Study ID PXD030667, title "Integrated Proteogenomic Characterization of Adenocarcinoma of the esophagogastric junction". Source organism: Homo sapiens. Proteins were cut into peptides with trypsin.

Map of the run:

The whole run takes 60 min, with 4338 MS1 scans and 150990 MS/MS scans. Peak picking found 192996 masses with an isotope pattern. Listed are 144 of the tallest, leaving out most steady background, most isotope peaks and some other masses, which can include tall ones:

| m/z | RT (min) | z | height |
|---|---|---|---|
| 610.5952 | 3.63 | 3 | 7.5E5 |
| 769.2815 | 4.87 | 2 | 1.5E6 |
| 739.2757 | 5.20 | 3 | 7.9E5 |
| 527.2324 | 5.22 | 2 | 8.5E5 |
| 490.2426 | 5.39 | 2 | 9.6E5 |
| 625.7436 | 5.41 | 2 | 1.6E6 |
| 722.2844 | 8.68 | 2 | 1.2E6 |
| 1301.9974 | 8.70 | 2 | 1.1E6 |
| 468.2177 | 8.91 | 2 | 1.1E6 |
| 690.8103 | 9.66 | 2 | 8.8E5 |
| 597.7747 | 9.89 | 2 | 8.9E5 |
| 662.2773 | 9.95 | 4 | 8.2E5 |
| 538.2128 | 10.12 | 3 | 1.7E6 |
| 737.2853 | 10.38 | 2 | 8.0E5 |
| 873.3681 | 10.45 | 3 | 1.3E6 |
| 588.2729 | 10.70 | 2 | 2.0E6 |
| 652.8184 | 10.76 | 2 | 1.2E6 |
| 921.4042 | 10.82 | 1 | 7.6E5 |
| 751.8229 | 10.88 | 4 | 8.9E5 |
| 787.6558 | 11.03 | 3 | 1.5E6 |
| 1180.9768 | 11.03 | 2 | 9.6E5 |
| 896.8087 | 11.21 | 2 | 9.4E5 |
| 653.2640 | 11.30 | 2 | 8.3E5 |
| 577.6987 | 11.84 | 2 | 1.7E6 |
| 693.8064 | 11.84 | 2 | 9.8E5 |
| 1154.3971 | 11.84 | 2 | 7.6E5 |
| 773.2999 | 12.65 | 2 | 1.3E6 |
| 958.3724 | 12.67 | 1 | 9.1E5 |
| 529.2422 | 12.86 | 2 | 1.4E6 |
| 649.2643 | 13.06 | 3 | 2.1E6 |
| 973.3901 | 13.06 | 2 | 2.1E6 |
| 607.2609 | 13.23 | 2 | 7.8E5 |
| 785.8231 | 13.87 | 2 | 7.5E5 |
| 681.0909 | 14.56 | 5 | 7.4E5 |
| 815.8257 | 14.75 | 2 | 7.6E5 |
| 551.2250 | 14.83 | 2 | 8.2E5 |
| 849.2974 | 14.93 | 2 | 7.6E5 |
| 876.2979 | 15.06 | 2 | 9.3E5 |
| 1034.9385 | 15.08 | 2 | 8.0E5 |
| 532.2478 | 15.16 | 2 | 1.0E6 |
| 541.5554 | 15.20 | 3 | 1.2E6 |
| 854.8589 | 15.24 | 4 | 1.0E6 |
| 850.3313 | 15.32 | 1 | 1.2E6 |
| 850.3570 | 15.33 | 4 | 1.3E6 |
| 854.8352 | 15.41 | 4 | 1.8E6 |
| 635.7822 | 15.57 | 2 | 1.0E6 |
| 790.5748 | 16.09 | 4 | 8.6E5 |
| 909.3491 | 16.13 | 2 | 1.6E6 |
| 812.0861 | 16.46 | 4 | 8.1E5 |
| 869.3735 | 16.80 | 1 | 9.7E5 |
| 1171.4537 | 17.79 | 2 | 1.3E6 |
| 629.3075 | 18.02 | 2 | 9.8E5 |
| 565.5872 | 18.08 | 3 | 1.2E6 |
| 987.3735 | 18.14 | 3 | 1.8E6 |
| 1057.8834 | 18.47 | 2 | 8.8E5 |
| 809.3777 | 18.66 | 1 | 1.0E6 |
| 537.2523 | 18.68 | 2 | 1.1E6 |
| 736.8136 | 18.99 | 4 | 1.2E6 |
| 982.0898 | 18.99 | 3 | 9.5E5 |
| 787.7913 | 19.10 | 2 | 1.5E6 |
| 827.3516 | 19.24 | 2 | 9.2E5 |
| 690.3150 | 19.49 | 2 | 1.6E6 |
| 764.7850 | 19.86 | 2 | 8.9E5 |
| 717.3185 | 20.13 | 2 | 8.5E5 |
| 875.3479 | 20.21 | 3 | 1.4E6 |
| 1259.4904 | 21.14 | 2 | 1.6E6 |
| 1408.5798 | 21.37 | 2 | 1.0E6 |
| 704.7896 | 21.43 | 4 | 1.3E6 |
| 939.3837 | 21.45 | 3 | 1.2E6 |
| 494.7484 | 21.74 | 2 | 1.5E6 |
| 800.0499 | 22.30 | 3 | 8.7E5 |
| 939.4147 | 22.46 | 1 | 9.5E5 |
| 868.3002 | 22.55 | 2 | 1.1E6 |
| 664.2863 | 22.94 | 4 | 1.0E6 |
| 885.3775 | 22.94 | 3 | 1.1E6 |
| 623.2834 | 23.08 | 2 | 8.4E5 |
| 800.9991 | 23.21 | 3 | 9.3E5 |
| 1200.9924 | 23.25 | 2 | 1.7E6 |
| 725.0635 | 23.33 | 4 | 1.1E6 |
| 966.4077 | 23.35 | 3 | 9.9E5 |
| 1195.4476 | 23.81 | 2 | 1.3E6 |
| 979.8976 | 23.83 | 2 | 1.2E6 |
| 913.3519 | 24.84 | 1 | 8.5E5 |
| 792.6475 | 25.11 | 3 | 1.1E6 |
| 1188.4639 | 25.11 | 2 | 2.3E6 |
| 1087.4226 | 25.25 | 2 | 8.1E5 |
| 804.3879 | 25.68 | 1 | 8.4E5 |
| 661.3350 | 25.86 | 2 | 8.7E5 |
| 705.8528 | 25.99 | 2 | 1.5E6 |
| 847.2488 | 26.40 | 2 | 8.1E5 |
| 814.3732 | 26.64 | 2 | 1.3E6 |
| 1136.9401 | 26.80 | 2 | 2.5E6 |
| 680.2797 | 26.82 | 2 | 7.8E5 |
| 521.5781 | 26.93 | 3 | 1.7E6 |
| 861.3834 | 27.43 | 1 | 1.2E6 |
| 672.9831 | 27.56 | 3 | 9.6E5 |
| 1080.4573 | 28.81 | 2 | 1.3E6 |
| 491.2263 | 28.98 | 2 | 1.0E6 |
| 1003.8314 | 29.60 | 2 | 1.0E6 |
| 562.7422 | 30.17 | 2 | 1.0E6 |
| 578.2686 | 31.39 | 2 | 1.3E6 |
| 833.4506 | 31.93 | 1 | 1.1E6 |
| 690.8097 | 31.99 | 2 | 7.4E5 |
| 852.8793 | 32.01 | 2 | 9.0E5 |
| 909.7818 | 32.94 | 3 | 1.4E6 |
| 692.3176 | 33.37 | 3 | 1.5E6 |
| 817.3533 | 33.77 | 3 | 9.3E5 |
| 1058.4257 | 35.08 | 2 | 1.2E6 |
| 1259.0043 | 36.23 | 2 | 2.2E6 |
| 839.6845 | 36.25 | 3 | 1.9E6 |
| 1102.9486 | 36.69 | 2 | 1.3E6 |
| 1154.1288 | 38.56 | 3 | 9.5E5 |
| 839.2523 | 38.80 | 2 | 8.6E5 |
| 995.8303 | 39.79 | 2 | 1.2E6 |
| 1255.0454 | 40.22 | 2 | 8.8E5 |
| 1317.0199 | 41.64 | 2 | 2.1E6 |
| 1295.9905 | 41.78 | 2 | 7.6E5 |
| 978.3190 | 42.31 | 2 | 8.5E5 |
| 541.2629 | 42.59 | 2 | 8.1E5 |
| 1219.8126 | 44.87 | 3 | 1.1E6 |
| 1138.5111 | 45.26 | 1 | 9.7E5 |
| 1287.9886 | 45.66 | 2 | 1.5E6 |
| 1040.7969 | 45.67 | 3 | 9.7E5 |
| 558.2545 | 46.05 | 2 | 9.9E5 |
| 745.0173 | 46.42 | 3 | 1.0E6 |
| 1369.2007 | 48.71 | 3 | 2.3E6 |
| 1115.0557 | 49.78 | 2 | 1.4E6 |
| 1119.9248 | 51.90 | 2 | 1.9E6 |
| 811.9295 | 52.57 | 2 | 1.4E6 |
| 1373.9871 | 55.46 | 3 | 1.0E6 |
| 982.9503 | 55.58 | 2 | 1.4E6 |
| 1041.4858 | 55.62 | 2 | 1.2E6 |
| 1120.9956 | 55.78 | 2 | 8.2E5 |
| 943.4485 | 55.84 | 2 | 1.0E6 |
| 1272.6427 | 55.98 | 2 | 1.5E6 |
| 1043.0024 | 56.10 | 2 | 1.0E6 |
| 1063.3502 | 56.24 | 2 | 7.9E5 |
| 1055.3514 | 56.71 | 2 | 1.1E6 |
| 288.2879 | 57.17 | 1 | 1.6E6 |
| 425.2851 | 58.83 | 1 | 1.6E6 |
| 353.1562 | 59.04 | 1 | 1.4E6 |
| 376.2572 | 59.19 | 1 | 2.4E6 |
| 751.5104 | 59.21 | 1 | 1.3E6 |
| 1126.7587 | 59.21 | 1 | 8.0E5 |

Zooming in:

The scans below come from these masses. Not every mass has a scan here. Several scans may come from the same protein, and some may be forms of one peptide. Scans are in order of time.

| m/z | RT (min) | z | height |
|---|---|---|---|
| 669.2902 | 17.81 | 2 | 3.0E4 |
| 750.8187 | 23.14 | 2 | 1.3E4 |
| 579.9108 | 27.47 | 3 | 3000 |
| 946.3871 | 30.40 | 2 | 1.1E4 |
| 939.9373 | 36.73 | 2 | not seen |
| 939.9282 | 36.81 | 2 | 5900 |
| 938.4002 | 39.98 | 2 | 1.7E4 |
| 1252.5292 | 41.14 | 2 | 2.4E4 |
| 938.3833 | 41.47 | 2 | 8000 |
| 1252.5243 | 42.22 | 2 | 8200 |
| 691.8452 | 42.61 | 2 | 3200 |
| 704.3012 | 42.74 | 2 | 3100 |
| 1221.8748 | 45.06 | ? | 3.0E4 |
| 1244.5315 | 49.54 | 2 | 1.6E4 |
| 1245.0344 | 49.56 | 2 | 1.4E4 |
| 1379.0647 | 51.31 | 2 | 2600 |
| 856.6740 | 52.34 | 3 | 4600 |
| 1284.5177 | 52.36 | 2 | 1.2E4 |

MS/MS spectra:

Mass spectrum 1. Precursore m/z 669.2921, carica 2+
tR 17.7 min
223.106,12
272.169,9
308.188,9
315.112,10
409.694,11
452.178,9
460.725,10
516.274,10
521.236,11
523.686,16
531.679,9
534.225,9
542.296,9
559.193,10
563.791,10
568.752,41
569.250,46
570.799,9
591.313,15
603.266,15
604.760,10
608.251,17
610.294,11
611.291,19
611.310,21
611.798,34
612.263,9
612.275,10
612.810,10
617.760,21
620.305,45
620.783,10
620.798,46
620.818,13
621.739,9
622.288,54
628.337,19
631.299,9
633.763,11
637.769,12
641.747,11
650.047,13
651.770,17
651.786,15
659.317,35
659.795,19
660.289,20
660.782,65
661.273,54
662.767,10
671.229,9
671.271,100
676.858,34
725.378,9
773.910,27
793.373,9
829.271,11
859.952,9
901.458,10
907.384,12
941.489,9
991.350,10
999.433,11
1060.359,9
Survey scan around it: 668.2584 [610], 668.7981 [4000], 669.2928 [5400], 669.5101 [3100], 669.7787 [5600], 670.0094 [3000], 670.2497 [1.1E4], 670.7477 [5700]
Ion assignments:
m/z 999.433: y(8)
m/z 568.752: y(9)++ +H
m/z 612.263: y(10)++ +S
m/z 991.350: b(8)
m/z 901.458: y(8)-H3PO4
m/z 603.266: y(10)-H2O++
m/z 1060.359: b(9)-H2O
m/z 620.305: p-H3PO4++
m/z 660.289: p-H2O++
m/z 660.782: p-NH3++
m/z 569.250: y(9)++ isotope
Proposed peptide: NSHS[Phospho]LENESIK, probability 0.50; alternatively something unlisted, probability 0.50
Source protein: Myotubularin (MTM1, Q13496), if the peptide is right

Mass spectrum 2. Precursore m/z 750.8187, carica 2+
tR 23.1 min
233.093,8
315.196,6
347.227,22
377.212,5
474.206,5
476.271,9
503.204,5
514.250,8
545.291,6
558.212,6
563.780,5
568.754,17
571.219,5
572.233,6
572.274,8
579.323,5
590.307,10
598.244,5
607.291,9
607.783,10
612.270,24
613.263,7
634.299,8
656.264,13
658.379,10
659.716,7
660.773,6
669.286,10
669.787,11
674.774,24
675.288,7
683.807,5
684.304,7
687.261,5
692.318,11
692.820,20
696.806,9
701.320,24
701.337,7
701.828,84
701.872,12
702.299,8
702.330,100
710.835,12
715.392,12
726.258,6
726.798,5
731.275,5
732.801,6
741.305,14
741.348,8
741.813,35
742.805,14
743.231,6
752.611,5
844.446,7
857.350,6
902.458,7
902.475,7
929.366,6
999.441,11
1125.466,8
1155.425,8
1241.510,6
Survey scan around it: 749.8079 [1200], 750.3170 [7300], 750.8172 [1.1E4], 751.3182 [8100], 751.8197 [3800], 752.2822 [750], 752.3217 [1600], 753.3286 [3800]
Ion assignments:
m/z 347.227: y(3) +SIK
m/z 476.271: y(4) +E
m/z 590.307: y(5) +N
m/z 999.441: y(8) +S[Phospho]LE
m/z 568.754: y(9)++ +H
m/z 612.270: y(10)++ +S
m/z 669.286: y(11)++ +N
m/z 701.337: y(6)-H2O
m/z 702.330: y(6)-NH3
m/z 660.773: y(11)-NH3++
m/z 571.219: b(5)-H3PO4
m/z 684.304: b(6)-H3PO4
m/z 572.233: b(10)-H3PO4++
m/z 701.828: p-H3PO4++
m/z 741.813: p-H2O++
m/z 669.787: y(11)++ isotope
Proposed peptide: YNSHS[Phospho]LENESIK, probability 0.98
Source protein: Myotubularin (MTM1, Q13496)

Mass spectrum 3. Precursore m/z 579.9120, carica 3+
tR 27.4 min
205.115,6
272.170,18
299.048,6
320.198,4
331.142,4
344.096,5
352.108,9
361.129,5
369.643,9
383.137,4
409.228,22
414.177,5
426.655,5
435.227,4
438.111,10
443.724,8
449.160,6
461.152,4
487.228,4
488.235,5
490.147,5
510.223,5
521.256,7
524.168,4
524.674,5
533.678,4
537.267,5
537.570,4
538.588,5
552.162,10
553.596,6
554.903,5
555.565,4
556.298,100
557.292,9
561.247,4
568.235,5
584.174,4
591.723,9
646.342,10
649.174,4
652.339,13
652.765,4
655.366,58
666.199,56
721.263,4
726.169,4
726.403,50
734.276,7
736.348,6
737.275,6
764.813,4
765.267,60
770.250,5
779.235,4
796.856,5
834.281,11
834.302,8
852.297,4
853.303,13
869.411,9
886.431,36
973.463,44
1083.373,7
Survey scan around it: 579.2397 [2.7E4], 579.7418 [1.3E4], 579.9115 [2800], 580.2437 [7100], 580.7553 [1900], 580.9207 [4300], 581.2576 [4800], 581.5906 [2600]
Ion assignments:
m/z 272.170: y(2) +PR
m/z 409.228: y(3) +H
m/z 205.115: y(3)++
m/z 556.298: y(4) +F
m/z 655.366: y(5) +V
m/z 726.403: y(6) +A
m/z 886.431: y(7) +C[Carbamidomethyl]
m/z 443.724: y(7)++
m/z 973.463: y(8) +S
m/z 487.228: y(8)++
m/z 438.111: b(3) +GHY[Phospho]
m/z 552.162: b(4) +N
m/z 666.199: b(5) +N
m/z 765.267: b(6) +V
m/z 383.137: b(6)++
m/z 852.297: b(7) +S
m/z 426.655: b(7)++
m/z 1083.373: b(9) +C[Carbamidomethyl]A
m/z 591.723: b(10)++ +V
m/z 869.411: y(7)-NH3
m/z 649.174: b(5)-NH3
m/z 834.302: b(7)-H2O
m/z 533.678: b(9)-NH3++
m/z 737.275: a(6)
m/z 331.142: C[Carbamidomethyl]AV internal
Proposed peptide: GHY[Phospho]NNVSC[Carbamidomethyl]AVFHPR, probability 0.99
Source protein: Coatomer subunit alpha (COPA, P53621)

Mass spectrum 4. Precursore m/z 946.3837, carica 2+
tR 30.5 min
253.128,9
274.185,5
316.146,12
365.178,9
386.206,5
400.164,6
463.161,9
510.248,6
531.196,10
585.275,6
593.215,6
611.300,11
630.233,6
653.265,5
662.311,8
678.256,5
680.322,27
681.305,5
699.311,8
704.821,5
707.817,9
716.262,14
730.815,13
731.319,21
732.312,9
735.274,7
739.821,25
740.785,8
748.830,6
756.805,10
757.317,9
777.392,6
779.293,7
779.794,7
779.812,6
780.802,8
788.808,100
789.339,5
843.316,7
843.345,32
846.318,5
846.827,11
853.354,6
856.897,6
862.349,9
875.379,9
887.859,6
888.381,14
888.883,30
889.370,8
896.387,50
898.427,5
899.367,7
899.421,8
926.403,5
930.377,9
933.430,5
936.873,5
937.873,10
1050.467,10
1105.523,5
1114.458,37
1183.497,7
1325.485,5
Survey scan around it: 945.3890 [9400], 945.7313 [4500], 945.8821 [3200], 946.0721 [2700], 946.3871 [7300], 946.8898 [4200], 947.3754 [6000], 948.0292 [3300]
Ion assignments:
m/z 253.128: y(2) +PH
m/z 400.164: y(3) +M[Oxidation]
m/z 531.196: y(4) +M
m/z 843.345: y(7) +PSQ
m/z 930.377: y(8) +S
m/z 1114.458: y(10) +PS
m/z 788.808: y(14)++
m/z 846.318: y(15)++ +D
m/z 316.146: b(3) +LSD
m/z 510.248: b(5) +PP
m/z 611.300: b(6) +T
m/z 1050.467: y(10)-CH4SO
m/z 739.821: y(14)-H3PO4++
m/z 756.805: y(14)-CH4SO++
m/z 779.812: y(14)-H2O++
m/z 680.322: b(7)-H3PO4
m/z 937.873: p-NH3++
Proposed peptide: LSDPPTS[Phospho]PSSPSQMM[Oxidation]PH, probability 0.95
Source protein: Myotubularin (MTM1, Q13496)

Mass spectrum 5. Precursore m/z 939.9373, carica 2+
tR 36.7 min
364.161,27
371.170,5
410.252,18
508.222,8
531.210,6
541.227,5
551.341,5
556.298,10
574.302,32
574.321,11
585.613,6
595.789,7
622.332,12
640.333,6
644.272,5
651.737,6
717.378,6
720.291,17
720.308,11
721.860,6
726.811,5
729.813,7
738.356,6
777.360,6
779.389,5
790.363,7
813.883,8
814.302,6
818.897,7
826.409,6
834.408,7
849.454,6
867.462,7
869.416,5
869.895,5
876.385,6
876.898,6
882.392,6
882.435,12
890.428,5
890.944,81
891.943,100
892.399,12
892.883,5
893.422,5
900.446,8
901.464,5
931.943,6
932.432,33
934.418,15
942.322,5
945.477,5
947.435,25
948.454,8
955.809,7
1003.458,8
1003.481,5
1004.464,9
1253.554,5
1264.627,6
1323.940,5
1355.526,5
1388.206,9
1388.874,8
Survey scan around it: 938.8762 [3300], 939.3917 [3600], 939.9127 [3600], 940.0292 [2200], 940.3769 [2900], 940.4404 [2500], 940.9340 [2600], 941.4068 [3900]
Ion assignments:
m/z 364.161: y(3) +C[Carbamidomethyl]GK
m/z 574.302: y(5) +PL
m/z 932.432: y(8) +PTC[Carbamidomethyl]
m/z 1003.481: y(9) +A
m/z 508.222: b(4)
m/z 720.308: b(6) +PD
m/z 876.385: b(8) +GV
m/z 947.435: b(9) +A
m/z 410.252: b(4)-H3PO4
m/z 622.332: b(6)-H3PO4
m/z 849.454: b(9)-H3PO4
m/z 644.272: b(12)-H2O++
m/z 890.944: p-H3PO4++
Proposed peptide: ARLS[Phospho]PDGVAPTC[Carbamidomethyl]PLC[Carbamidomethyl]GK, probability 0.90
Source protein: Zinc finger and BTB domain-containing protein 42 (ZBTB42, B2RXF5)

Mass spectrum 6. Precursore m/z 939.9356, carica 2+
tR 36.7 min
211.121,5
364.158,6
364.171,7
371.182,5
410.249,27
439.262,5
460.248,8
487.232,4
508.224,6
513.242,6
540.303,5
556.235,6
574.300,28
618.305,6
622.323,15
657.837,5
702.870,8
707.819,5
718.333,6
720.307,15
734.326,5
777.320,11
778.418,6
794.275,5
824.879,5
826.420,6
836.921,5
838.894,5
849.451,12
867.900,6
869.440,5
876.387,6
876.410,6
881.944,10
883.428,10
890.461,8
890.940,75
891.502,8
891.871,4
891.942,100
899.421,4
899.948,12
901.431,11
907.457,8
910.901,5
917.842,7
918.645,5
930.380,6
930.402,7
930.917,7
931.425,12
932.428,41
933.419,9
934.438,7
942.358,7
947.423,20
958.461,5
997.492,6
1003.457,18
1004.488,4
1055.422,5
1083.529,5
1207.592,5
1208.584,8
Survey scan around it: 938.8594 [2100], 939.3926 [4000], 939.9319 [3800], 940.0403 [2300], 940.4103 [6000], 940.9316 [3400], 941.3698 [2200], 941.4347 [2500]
Same precursor as scan 5 and at about the same time. Recurring here: that scan's b(4), b(6), b(8), b(9), y(5) and y(8).
Ion assignments:
m/z 364.171: y(3) +C[Carbamidomethyl]GK
m/z 574.300: y(5) +PL
m/z 734.326: y(6) +C[Carbamidomethyl]
m/z 932.428: y(8) +PT
m/z 1003.457: y(9) +A
m/z 508.224: b(4)
m/z 720.307: b(6) +PD
m/z 777.320: b(7) +G
m/z 876.387: b(8) +V
m/z 947.423: b(9) +A
m/z 211.121: b(2)-NH3
m/z 410.249: b(4)-H3PO4
m/z 622.323: b(6)-H3PO4
m/z 778.418: b(8)-H3PO4
m/z 849.451: b(9)-H3PO4
m/z 930.402: b(9)-NH3
m/z 1207.592: b(12)-H3PO4
m/z 890.940: p-H3PO4++
m/z 930.917: p-H2O++
m/z 931.425: p-NH3++
Proposed peptide: ARLS[Phospho]PDGVAPTC[Carbamidomethyl]PLC[Carbamidomethyl]GK, probability 0.99
Source protein: Zinc finger and BTB domain-containing protein 42 (ZBTB42, B2RXF5)

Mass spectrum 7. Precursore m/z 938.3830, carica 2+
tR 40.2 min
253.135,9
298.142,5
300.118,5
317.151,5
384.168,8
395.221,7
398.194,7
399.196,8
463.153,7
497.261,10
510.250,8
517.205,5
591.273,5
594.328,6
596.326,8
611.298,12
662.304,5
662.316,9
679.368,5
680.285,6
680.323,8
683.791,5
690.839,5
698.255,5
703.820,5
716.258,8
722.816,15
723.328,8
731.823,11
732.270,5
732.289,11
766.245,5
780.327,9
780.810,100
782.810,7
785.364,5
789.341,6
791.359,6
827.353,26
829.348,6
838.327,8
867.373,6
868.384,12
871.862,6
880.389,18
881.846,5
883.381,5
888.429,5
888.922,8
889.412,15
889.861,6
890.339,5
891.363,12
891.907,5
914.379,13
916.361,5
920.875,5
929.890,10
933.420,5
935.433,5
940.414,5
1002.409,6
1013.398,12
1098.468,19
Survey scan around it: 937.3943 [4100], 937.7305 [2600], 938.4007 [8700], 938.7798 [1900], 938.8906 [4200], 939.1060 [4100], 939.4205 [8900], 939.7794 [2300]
Against scan 4, the neutral mass is about 16.00 Da lighter. Recurring here: that scan's b(5) and b(6). Shifted by that mass, divided by the ion's charge: that scan's y(3) to 384.168, y(7) to 827.353, y(8) to 914.379, y(10) to 1098.468, y(14)++ to 780.810.
Ion assignments:
m/z 384.168: y(3) +MPH
m/z 827.353: y(7)
m/z 914.379: y(8) +S
m/z 1098.468: y(10) +PS
m/z 732.289: y(13)++ +PTS[Phospho]
m/z 780.810: y(14)++ +P
m/z 838.327: y(15)++ +D
m/z 881.846: y(16)++ +S
m/z 510.250: b(5)
m/z 611.298: b(6) +T
m/z 731.823: y(14)-H3PO4++
m/z 789.341: y(15)-H3PO4++
m/z 298.142: b(3)-H2O
m/z 680.323: b(7)-H3PO4
m/z 889.412: p-H3PO4++
m/z 929.890: p-NH3++
m/z 300.118: SDP internal
Proposed peptide: LSDPPTS[Phospho]PSSPSQMMPH, probability 0.95
Source protein: Myotubularin (MTM1, Q13496)

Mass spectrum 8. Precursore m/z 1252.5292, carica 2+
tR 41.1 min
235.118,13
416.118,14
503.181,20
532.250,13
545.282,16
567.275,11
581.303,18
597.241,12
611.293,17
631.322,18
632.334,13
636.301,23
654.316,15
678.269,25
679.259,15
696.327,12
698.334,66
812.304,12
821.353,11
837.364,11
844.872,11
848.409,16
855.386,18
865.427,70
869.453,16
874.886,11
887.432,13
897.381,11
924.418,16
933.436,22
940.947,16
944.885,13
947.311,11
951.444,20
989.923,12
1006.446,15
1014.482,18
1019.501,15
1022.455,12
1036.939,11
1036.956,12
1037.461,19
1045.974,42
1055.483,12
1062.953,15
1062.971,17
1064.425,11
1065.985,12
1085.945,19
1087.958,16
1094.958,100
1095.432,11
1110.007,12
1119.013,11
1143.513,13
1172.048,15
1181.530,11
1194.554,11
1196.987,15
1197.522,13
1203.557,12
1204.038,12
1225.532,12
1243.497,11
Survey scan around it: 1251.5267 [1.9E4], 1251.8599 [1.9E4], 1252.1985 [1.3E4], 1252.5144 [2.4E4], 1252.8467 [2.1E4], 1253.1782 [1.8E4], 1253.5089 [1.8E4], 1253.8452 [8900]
Ion assignments:
m/z 532.250: y(4)
m/z 631.322: y(5) +V
m/z 865.427: y(7) +PH
m/z 1143.513: y(9) +MM[Oxidation]
m/z 1094.958: y(19)++
m/z 611.293: b(6)
m/z 698.334: b(7) +S
m/z 848.409: y(7)-NH3
m/z 1045.974: y(19)-H3PO4++
m/z 1085.945: y(19)-H2O++
m/z 951.444: b(10)-H3PO4
m/z 1203.557: p-H3PO4++
m/z 567.275: PPTSPS internal
Proposed peptide: LSDPPTSPSS[Phospho]PSQMM[Oxidation]PHVQTHF, probability 0.40; alternatively LSDPPTSPSS[Phospho]PSQM[Oxidation]MPHVQTHF, probability 0.30; alternatively LSDPPTSPS[Phospho]SPSQM[Oxidation]MPHVQTHF, probability 0.10; alternatively LSDPPTSPSSPS[Phospho]QM[Oxidation]MPHVQTHF, probability 0.10
These differ only in where the modification sits.
Source protein: Myotubularin (MTM1, Q13496)

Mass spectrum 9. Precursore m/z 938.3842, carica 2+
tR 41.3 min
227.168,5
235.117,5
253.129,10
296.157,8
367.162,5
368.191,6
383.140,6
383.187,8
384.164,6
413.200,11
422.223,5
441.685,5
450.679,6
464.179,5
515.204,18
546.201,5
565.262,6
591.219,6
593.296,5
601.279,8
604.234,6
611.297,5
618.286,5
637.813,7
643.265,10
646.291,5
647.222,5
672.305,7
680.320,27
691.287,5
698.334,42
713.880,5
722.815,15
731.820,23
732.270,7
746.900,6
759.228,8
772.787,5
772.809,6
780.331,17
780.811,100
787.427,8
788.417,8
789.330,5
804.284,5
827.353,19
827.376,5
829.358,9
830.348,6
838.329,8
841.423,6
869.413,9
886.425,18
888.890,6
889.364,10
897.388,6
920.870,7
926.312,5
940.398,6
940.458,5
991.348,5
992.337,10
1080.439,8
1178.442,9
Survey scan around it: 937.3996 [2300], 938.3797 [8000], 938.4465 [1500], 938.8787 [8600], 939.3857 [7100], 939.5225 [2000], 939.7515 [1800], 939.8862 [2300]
Same precursor as scan 7. A modification may sit on another residue here, which would move the fragments between the two sites. Recurring here: that scan's b(6), y(3), y(7), y(14)++ and y(15)++.
Ion assignments:
m/z 253.129: y(2) +PH
m/z 384.164: y(3) +M
m/z 515.204: y(4) +M
m/z 643.265: y(5) +Q
m/z 827.353: y(7) +PS
m/z 1178.442: y(10) +PSS[Phospho]
m/z 780.811: y(14)++
m/z 838.329: y(15)++ +D
m/z 413.200: b(4)
m/z 611.297: b(6) +PT
m/z 698.334: b(7) +S
m/z 235.117: y(2)-H2O
m/z 1080.439: y(10)-H3PO4
m/z 731.820: y(14)-H3PO4++
m/z 789.330: y(15)-H3PO4++
m/z 593.296: b(6)-H2O
m/z 680.320: b(7)-H2O
m/z 296.157: PPT internal
Proposed peptide: LSDPPTSPSS[Phospho]PSQMMPH, probability 0.75; alternatively LSDPPTSPS[Phospho]SPSQMMPH, probability 0.15; alternatively LSDPPTS[Phospho]PSSPSQMMPH, probability 0.05
These differ only in where the modification sits.
Source protein: Myotubularin (MTM1, Q13496)

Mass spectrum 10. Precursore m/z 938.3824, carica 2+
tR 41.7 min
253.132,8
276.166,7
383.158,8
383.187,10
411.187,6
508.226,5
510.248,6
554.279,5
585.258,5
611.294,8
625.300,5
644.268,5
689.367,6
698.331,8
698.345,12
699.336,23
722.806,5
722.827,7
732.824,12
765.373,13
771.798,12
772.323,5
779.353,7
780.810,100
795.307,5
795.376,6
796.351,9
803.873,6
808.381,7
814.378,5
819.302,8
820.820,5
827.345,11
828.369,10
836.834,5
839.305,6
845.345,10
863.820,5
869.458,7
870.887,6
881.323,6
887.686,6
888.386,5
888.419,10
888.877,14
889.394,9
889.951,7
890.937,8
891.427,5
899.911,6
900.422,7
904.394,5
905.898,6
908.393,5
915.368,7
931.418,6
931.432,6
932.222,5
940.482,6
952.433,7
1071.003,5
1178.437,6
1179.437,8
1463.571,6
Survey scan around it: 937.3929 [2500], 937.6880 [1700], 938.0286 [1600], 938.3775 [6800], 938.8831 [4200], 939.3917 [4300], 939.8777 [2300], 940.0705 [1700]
Same precursor as scan 7, but 2 min later. A modification may sit on another residue here, which would move the fragments between the two sites. Recurring here: scan 7's b(5), b(6), y(7) and y(14)++.
Ion assignments:
m/z 253.132: y(2) +PH
m/z 827.345: y(7)
m/z 1178.437: y(10) +PSS[Phospho]
m/z 1463.571: y(13) +PTS
m/z 780.810: y(14)++ +P
m/z 510.248: b(5)
m/z 611.294: b(6) +T
m/z 698.331: b(7) +S
m/z 795.376: b(8) +P
m/z 771.798: y(14)-H2O++
m/z 889.394: p-H3PO4++
m/z 383.187: PPTS internal
m/z 411.187: DPPT internal
m/z 1179.437: y(10) isotope
Proposed peptide: LSDPPTSPSS[Phospho]PSQMMPH, probability 0.70; alternatively LSDPPTSPS[Phospho]SPSQMMPH, probability 0.25
These differ only in where the modification sits.
Source protein: Myotubularin (MTM1, Q13496)

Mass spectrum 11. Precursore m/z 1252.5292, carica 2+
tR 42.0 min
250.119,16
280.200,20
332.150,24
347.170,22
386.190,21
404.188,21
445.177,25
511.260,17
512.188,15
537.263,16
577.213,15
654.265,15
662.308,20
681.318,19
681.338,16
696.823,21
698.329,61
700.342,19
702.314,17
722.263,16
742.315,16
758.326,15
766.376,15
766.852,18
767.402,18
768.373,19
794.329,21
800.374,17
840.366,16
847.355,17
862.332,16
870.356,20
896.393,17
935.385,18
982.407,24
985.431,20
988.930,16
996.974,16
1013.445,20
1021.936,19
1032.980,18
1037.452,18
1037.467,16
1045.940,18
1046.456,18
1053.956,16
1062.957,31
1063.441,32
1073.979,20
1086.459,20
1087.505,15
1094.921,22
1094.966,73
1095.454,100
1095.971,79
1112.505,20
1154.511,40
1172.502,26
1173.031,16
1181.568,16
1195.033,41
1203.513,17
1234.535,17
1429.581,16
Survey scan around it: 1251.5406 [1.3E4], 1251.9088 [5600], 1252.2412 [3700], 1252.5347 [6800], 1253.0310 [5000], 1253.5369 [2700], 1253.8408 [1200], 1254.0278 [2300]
Ion assignments:
m/z 404.188: y(3) +THF
m/z 768.373: y(6) +HVQ
m/z 1094.966: y(19)++
m/z 698.329: b(7)
m/z 1062.957: y(19)-CH4SO++
m/z 1086.459: y(19)-NH3++
Proposed peptide: LSDPPTSPSSPS[Phospho]QM[Oxidation]MPHVQTHF, probability 0.20; alternatively LSDPPTSPSS[Phospho]PSQM[Oxidation]MPHVQTHF, probability 0.15; alternatively LSDPPTSPSS[Phospho]PSQMM[Oxidation]PHVQTHF, probability 0.10; alternatively LSDPPTSPS[Phospho]SPSQM[Oxidation]MPHVQTHF, probability 0.10; alternatively something unlisted, probability 0.45
These differ only in where the modification sits.
Source protein: Myotubularin (MTM1, Q13496), if the peptide is right

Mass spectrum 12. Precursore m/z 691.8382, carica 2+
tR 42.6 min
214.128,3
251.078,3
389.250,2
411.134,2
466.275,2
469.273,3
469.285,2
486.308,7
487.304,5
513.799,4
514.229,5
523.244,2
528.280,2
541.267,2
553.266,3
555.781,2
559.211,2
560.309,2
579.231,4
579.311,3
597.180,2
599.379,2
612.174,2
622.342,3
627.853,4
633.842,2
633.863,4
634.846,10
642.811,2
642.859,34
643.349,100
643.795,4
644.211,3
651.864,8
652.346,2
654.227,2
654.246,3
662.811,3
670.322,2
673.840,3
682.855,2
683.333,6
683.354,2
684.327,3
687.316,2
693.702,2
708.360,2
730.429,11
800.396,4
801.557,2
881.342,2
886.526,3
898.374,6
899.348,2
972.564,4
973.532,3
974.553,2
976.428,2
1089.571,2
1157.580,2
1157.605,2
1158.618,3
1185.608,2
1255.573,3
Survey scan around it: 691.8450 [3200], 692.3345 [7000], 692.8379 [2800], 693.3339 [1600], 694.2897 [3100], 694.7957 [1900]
Ion assignments: -
Proposed peptide: not identified

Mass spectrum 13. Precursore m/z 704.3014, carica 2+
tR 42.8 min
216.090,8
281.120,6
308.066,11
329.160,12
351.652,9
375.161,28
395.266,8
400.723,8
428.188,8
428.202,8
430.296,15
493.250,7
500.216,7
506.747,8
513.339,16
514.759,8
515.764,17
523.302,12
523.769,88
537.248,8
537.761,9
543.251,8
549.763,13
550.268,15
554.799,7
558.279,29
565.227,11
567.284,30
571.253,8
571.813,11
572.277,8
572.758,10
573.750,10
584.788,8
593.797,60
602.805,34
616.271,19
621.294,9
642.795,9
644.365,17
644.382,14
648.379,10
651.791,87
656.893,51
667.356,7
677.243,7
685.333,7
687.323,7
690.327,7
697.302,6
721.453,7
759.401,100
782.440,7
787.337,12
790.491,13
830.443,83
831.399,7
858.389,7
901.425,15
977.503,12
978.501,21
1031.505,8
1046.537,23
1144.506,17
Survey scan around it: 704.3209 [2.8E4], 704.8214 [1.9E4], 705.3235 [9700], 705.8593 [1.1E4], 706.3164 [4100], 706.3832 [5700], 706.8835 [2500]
Ion assignments: -
Proposed peptide: not identified

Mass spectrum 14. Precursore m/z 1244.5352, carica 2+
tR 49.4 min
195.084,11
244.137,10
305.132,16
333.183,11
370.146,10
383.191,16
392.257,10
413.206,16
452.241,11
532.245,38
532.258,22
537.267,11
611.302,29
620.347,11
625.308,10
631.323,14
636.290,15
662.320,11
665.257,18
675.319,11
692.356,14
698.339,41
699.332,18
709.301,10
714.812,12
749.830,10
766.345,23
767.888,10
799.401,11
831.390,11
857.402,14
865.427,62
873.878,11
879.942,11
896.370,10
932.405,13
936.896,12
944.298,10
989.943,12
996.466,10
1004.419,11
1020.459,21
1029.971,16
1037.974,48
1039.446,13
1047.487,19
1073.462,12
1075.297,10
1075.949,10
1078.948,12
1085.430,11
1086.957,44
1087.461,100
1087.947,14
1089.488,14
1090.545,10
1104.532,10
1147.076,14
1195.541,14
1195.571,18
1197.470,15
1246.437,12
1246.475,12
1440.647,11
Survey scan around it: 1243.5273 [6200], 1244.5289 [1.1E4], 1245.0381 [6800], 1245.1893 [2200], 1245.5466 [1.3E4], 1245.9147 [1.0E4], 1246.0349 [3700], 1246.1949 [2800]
Ion assignments:
m/z 532.258: y(4)
m/z 631.323: y(5) +V
m/z 865.427: y(7) +PH
m/z 996.466: y(8) +M
m/z 1086.957: y(19)++
m/z 413.206: b(4)
m/z 611.302: b(6) +PT
m/z 698.339: b(7) +S
m/z 1037.974: y(19)-H3PO4++
m/z 1195.541: p-H3PO4++
m/z 383.191: PPTS internal
m/z 1087.461: y(19)++ isotope
Proposed peptide: LSDPPTSPSSPS[Phospho]QMMPHVQTHF, probability 0.40; alternatively LSDPPTSPSS[Phospho]PSQMMPHVQTHF, probability 0.30; alternatively LSDPPTSPS[Phospho]SPSQMMPHVQTHF, probability 0.15; alternatively something unlisted, probability 0.15
These differ only in where the modification sits.
Source protein: Myotubularin (MTM1, Q13496)

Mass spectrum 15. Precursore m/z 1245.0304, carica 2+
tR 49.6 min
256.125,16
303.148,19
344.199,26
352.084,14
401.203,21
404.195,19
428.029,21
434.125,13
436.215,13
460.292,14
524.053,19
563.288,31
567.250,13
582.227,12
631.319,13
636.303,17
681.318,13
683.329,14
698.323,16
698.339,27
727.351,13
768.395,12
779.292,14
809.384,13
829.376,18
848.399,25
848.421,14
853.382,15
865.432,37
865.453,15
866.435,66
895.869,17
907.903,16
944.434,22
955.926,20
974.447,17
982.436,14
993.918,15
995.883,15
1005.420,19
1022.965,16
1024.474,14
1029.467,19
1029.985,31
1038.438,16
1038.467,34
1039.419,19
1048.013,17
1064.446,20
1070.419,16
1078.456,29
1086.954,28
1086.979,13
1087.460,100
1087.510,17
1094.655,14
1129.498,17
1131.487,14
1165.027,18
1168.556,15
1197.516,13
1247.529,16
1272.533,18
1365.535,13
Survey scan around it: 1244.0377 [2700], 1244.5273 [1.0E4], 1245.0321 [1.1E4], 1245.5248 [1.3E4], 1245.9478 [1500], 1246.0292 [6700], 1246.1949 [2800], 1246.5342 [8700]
Ion assignments:
m/z 303.148: y(2) +HF
m/z 404.195: y(3) +T
m/z 631.319: y(5) +VQ
m/z 865.432: y(7) +PH
m/z 895.869: y(15)++
m/z 1038.438: y(18)++ +PTS
m/z 1086.954: y(19)++ +P
m/z 698.339: b(7)
m/z 848.399: y(7)-NH3
m/z 1078.456: y(19)-NH3++
m/z 866.435: y(7) isotope
m/z 1087.460: y(19)++ isotope
Proposed peptide: LSDPPTSPSS[Phospho]PSQMMPHVQTHF isolated at M+1, probability 0.30; alternatively LSDPPTSPSSPS[Phospho]QMMPHVQTHF isolated at M+1, probability 0.25; alternatively LSDPPTSPS[Phospho]SPSQMMPHVQTHF isolated at M+1, probability 0.15; alternatively LSDPPTSPSSPS[Phospho]Q[Deamidated]MMPHVQTHF, probability 0.05; alternatively something unlisted, probability 0.25
Source protein: Myotubularin (MTM1, Q13496), if the peptide is right

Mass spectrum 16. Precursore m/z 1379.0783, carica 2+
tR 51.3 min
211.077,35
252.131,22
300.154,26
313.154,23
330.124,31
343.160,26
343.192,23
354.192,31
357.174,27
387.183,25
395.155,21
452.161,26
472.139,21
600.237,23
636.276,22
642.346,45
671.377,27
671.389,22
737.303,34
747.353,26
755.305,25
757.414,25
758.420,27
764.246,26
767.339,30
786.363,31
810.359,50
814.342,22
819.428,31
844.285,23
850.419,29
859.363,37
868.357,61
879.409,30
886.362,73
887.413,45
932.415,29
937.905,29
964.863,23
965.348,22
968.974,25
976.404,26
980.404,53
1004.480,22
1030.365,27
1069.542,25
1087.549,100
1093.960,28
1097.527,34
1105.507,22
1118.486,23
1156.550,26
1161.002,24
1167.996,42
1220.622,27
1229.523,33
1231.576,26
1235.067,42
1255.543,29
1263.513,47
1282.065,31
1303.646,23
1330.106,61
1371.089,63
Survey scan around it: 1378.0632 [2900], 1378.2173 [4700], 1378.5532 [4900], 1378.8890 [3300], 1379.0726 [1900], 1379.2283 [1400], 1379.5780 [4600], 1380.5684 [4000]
Ion assignments:
m/z 671.389: y(6)
m/z 758.420: y(7) +S
m/z 1087.549: y(10) +PTM
m/z 252.131: b(3) +GPP
m/z 886.362: b(9)
m/z 1069.542: y(10)-H2O
m/z 887.413: y(16)-H3PO4++
m/z 737.303: b(8)-H2O
m/z 868.357: b(9)-H2O
m/z 1330.106: p-H3PO4++
Proposed peptide: GPPEGSETMPYIDES[Phospho]PTMSPQLSAR, probability 0.25; alternatively GPPEGSETMPY[Phospho]IDESPTMSPQLSAR, probability 0.25; alternatively something unlisted, probability 0.50
These differ only in where the modification sits.
Source protein: Active breakpoint cluster region-related protein (ABR, Q12979), if the peptide is right

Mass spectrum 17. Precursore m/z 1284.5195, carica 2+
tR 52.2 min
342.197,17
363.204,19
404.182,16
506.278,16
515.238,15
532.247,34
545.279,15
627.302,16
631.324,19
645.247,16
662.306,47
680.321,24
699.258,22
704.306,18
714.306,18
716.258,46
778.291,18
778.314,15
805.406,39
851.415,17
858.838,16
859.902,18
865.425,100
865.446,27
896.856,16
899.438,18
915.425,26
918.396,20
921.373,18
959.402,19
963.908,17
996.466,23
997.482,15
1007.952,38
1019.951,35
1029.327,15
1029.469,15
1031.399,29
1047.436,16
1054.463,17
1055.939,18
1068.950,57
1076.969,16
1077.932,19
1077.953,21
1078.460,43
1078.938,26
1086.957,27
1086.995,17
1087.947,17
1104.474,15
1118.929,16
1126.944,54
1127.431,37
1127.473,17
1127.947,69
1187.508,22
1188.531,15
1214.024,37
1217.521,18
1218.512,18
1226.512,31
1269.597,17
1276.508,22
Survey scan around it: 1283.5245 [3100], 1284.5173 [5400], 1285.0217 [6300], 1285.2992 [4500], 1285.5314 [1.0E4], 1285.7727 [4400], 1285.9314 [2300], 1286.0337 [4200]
Ion assignments:
m/z 532.247: y(4)
m/z 631.324: y(5) +V
m/z 865.425: y(7) +PH
m/z 996.466: y(8) +M
m/z 1126.944: y(19)++
m/z 778.291: b(7)
m/z 1077.953: y(19)-H3PO4++
m/z 680.321: b(7)-H3PO4
m/z 1031.399: b(10)-H3PO4
m/z 1078.460: y(19)-H3PO4++ isotope
Proposed peptide: LSDPPTS[Phospho]PSS[Phospho]PSQMMPHVQTHF, probability 0.25; alternatively LSDPPTS[Phospho]PSSPS[Phospho]QMMPHVQTHF, probability 0.15; alternatively LSDPPTS[Phospho]PS[Phospho]SPSQMMPHVQTHF, probability 0.10; alternatively LSDPPTSPS[Phospho]S[Phospho]PSQMMPHVQTHF, probability 0.10; alternatively something unlisted, probability 0.40
These differ only in where the modification sits.
Source protein: Myotubularin (MTM1, Q13496), if the peptide is right

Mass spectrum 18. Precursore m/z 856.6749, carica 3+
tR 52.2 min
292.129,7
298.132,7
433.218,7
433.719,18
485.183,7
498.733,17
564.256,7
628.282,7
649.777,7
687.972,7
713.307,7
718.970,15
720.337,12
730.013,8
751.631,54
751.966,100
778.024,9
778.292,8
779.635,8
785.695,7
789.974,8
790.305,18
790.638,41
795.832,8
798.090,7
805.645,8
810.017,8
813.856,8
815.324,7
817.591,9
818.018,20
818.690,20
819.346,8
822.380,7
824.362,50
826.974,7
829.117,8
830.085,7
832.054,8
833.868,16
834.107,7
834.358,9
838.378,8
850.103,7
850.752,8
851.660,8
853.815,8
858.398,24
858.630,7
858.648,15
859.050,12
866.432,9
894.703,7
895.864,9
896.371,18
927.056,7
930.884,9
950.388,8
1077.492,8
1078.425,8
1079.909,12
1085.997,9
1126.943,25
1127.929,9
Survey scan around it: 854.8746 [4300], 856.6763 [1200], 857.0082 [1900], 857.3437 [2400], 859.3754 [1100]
Ion assignments:
m/z 433.218: y(7)++
m/z 498.733: y(8)++ +M
m/z 564.256: y(9)++ +M
m/z 628.282: y(10)++ +Q
m/z 720.337: y(12)++ +PS
m/z 895.864: y(15)++ +PSS[Phospho]
m/z 1078.425: y(18)++ +PTS[Phospho]
m/z 1126.943: y(19)++ +P
m/z 751.631: y(19)+++
m/z 789.974: y(20)+++ +D
m/z 778.292: b(7)
m/z 298.132: b(3)-H2O
m/z 751.966: y(19)+++ isotope
m/z 790.305: y(20)+++ isotope
m/z 790.638: y(20)+++ 2nd isotope
m/z 896.371: y(15)++ isotope
Proposed peptide: LSDPPTS[Phospho]PSS[Phospho]PSQMMPHVQTHF, probability 0.55; alternatively LSDPPTS[Phospho]PS[Phospho]SPSQMMPHVQTHF, probability 0.15; alternatively LSDPPT[Phospho]SPSS[Phospho]PSQMMPHVQTHF, probability 0.05; alternatively LSDPPTS[Phospho]PSSPS[Phospho]QMMPHVQTHF, probability 0.05; alternatively something unlisted, probability 0.20
These differ only in where the modification sits.
Source protein: Myotubularin (MTM1, Q13496), if the peptide is right

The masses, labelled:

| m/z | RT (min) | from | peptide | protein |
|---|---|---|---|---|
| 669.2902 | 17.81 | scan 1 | NSHS[Phospho]LENESIK (uncertain) | MTM1, if the peptide is right |
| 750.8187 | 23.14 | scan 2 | YNSHS[Phospho]LENESIK | MTM1 |
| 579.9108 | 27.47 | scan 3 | GHY[Phospho]NNVSC[Carbamidomethyl]AVFHPR | COPA |
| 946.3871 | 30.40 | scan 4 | LSDPPTS[Phospho]PSSPSQMM[Oxidation]PH | MTM1 |
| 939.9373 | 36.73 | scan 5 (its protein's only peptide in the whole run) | ARLS[Phospho]PDGVAPTC[Carbamidomethyl]PLC[Carbamidomethyl]GK | ZBTB42 (rests on one peptide) |
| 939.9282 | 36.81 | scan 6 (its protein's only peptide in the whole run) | ARLS[Phospho]PDGVAPTC[Carbamidomethyl]PLC[Carbamidomethyl]GK | ZBTB42 (rests on one peptide) |
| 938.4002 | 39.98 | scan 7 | LSDPPTS[Phospho]PSSPSQMMPH | MTM1 |
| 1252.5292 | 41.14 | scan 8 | LSDPPTSPSS[Phospho]PSQMM[Oxidation]PHVQTHF (site uncertain) | MTM1 |
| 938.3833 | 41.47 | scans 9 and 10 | LSDPPTSPSS[Phospho]PSQMMPH (site uncertain) | MTM1 |
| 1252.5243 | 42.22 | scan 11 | LSDPPTSPSSPS[Phospho]QM[Oxidation]MPHVQTHF (only a guess) | MTM1, if the peptide is right |
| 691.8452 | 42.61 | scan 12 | not assigned | - |
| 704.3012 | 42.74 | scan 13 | not assigned | - |
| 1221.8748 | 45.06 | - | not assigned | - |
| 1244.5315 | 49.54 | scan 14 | LSDPPTSPSSPS[Phospho]QMMPHVQTHF (site uncertain) | MTM1 |
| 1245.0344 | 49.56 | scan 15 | LSDPPTSPSS[Phospho]PSQMMPHVQTHF isolated at M+1 (only a guess) | MTM1, if the peptide is right |
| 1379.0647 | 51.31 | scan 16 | GPPEGSETMPYIDES[Phospho]PTMSPQLSAR (only a guess) | ABR, if the peptide is right |
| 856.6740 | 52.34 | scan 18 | LSDPPTS[Phospho]PSS[Phospho]PSQMMPHVQTHF (uncertain) | MTM1, if the peptide is right |
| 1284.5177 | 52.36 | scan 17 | LSDPPTS[Phospho]PSS[Phospho]PSQMMPHVQTHF (only a guess) | MTM1, if the peptide is right |

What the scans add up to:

- Scans 2, 4, 7, 8, 9, 10 and 14: 3 peptides of Myotubularin (MTM1, Q13496). These scans cover residues 9-20 and 582-603 of its 603 residues. Scans 1, 11, 15, 17 and 18 may belong here too.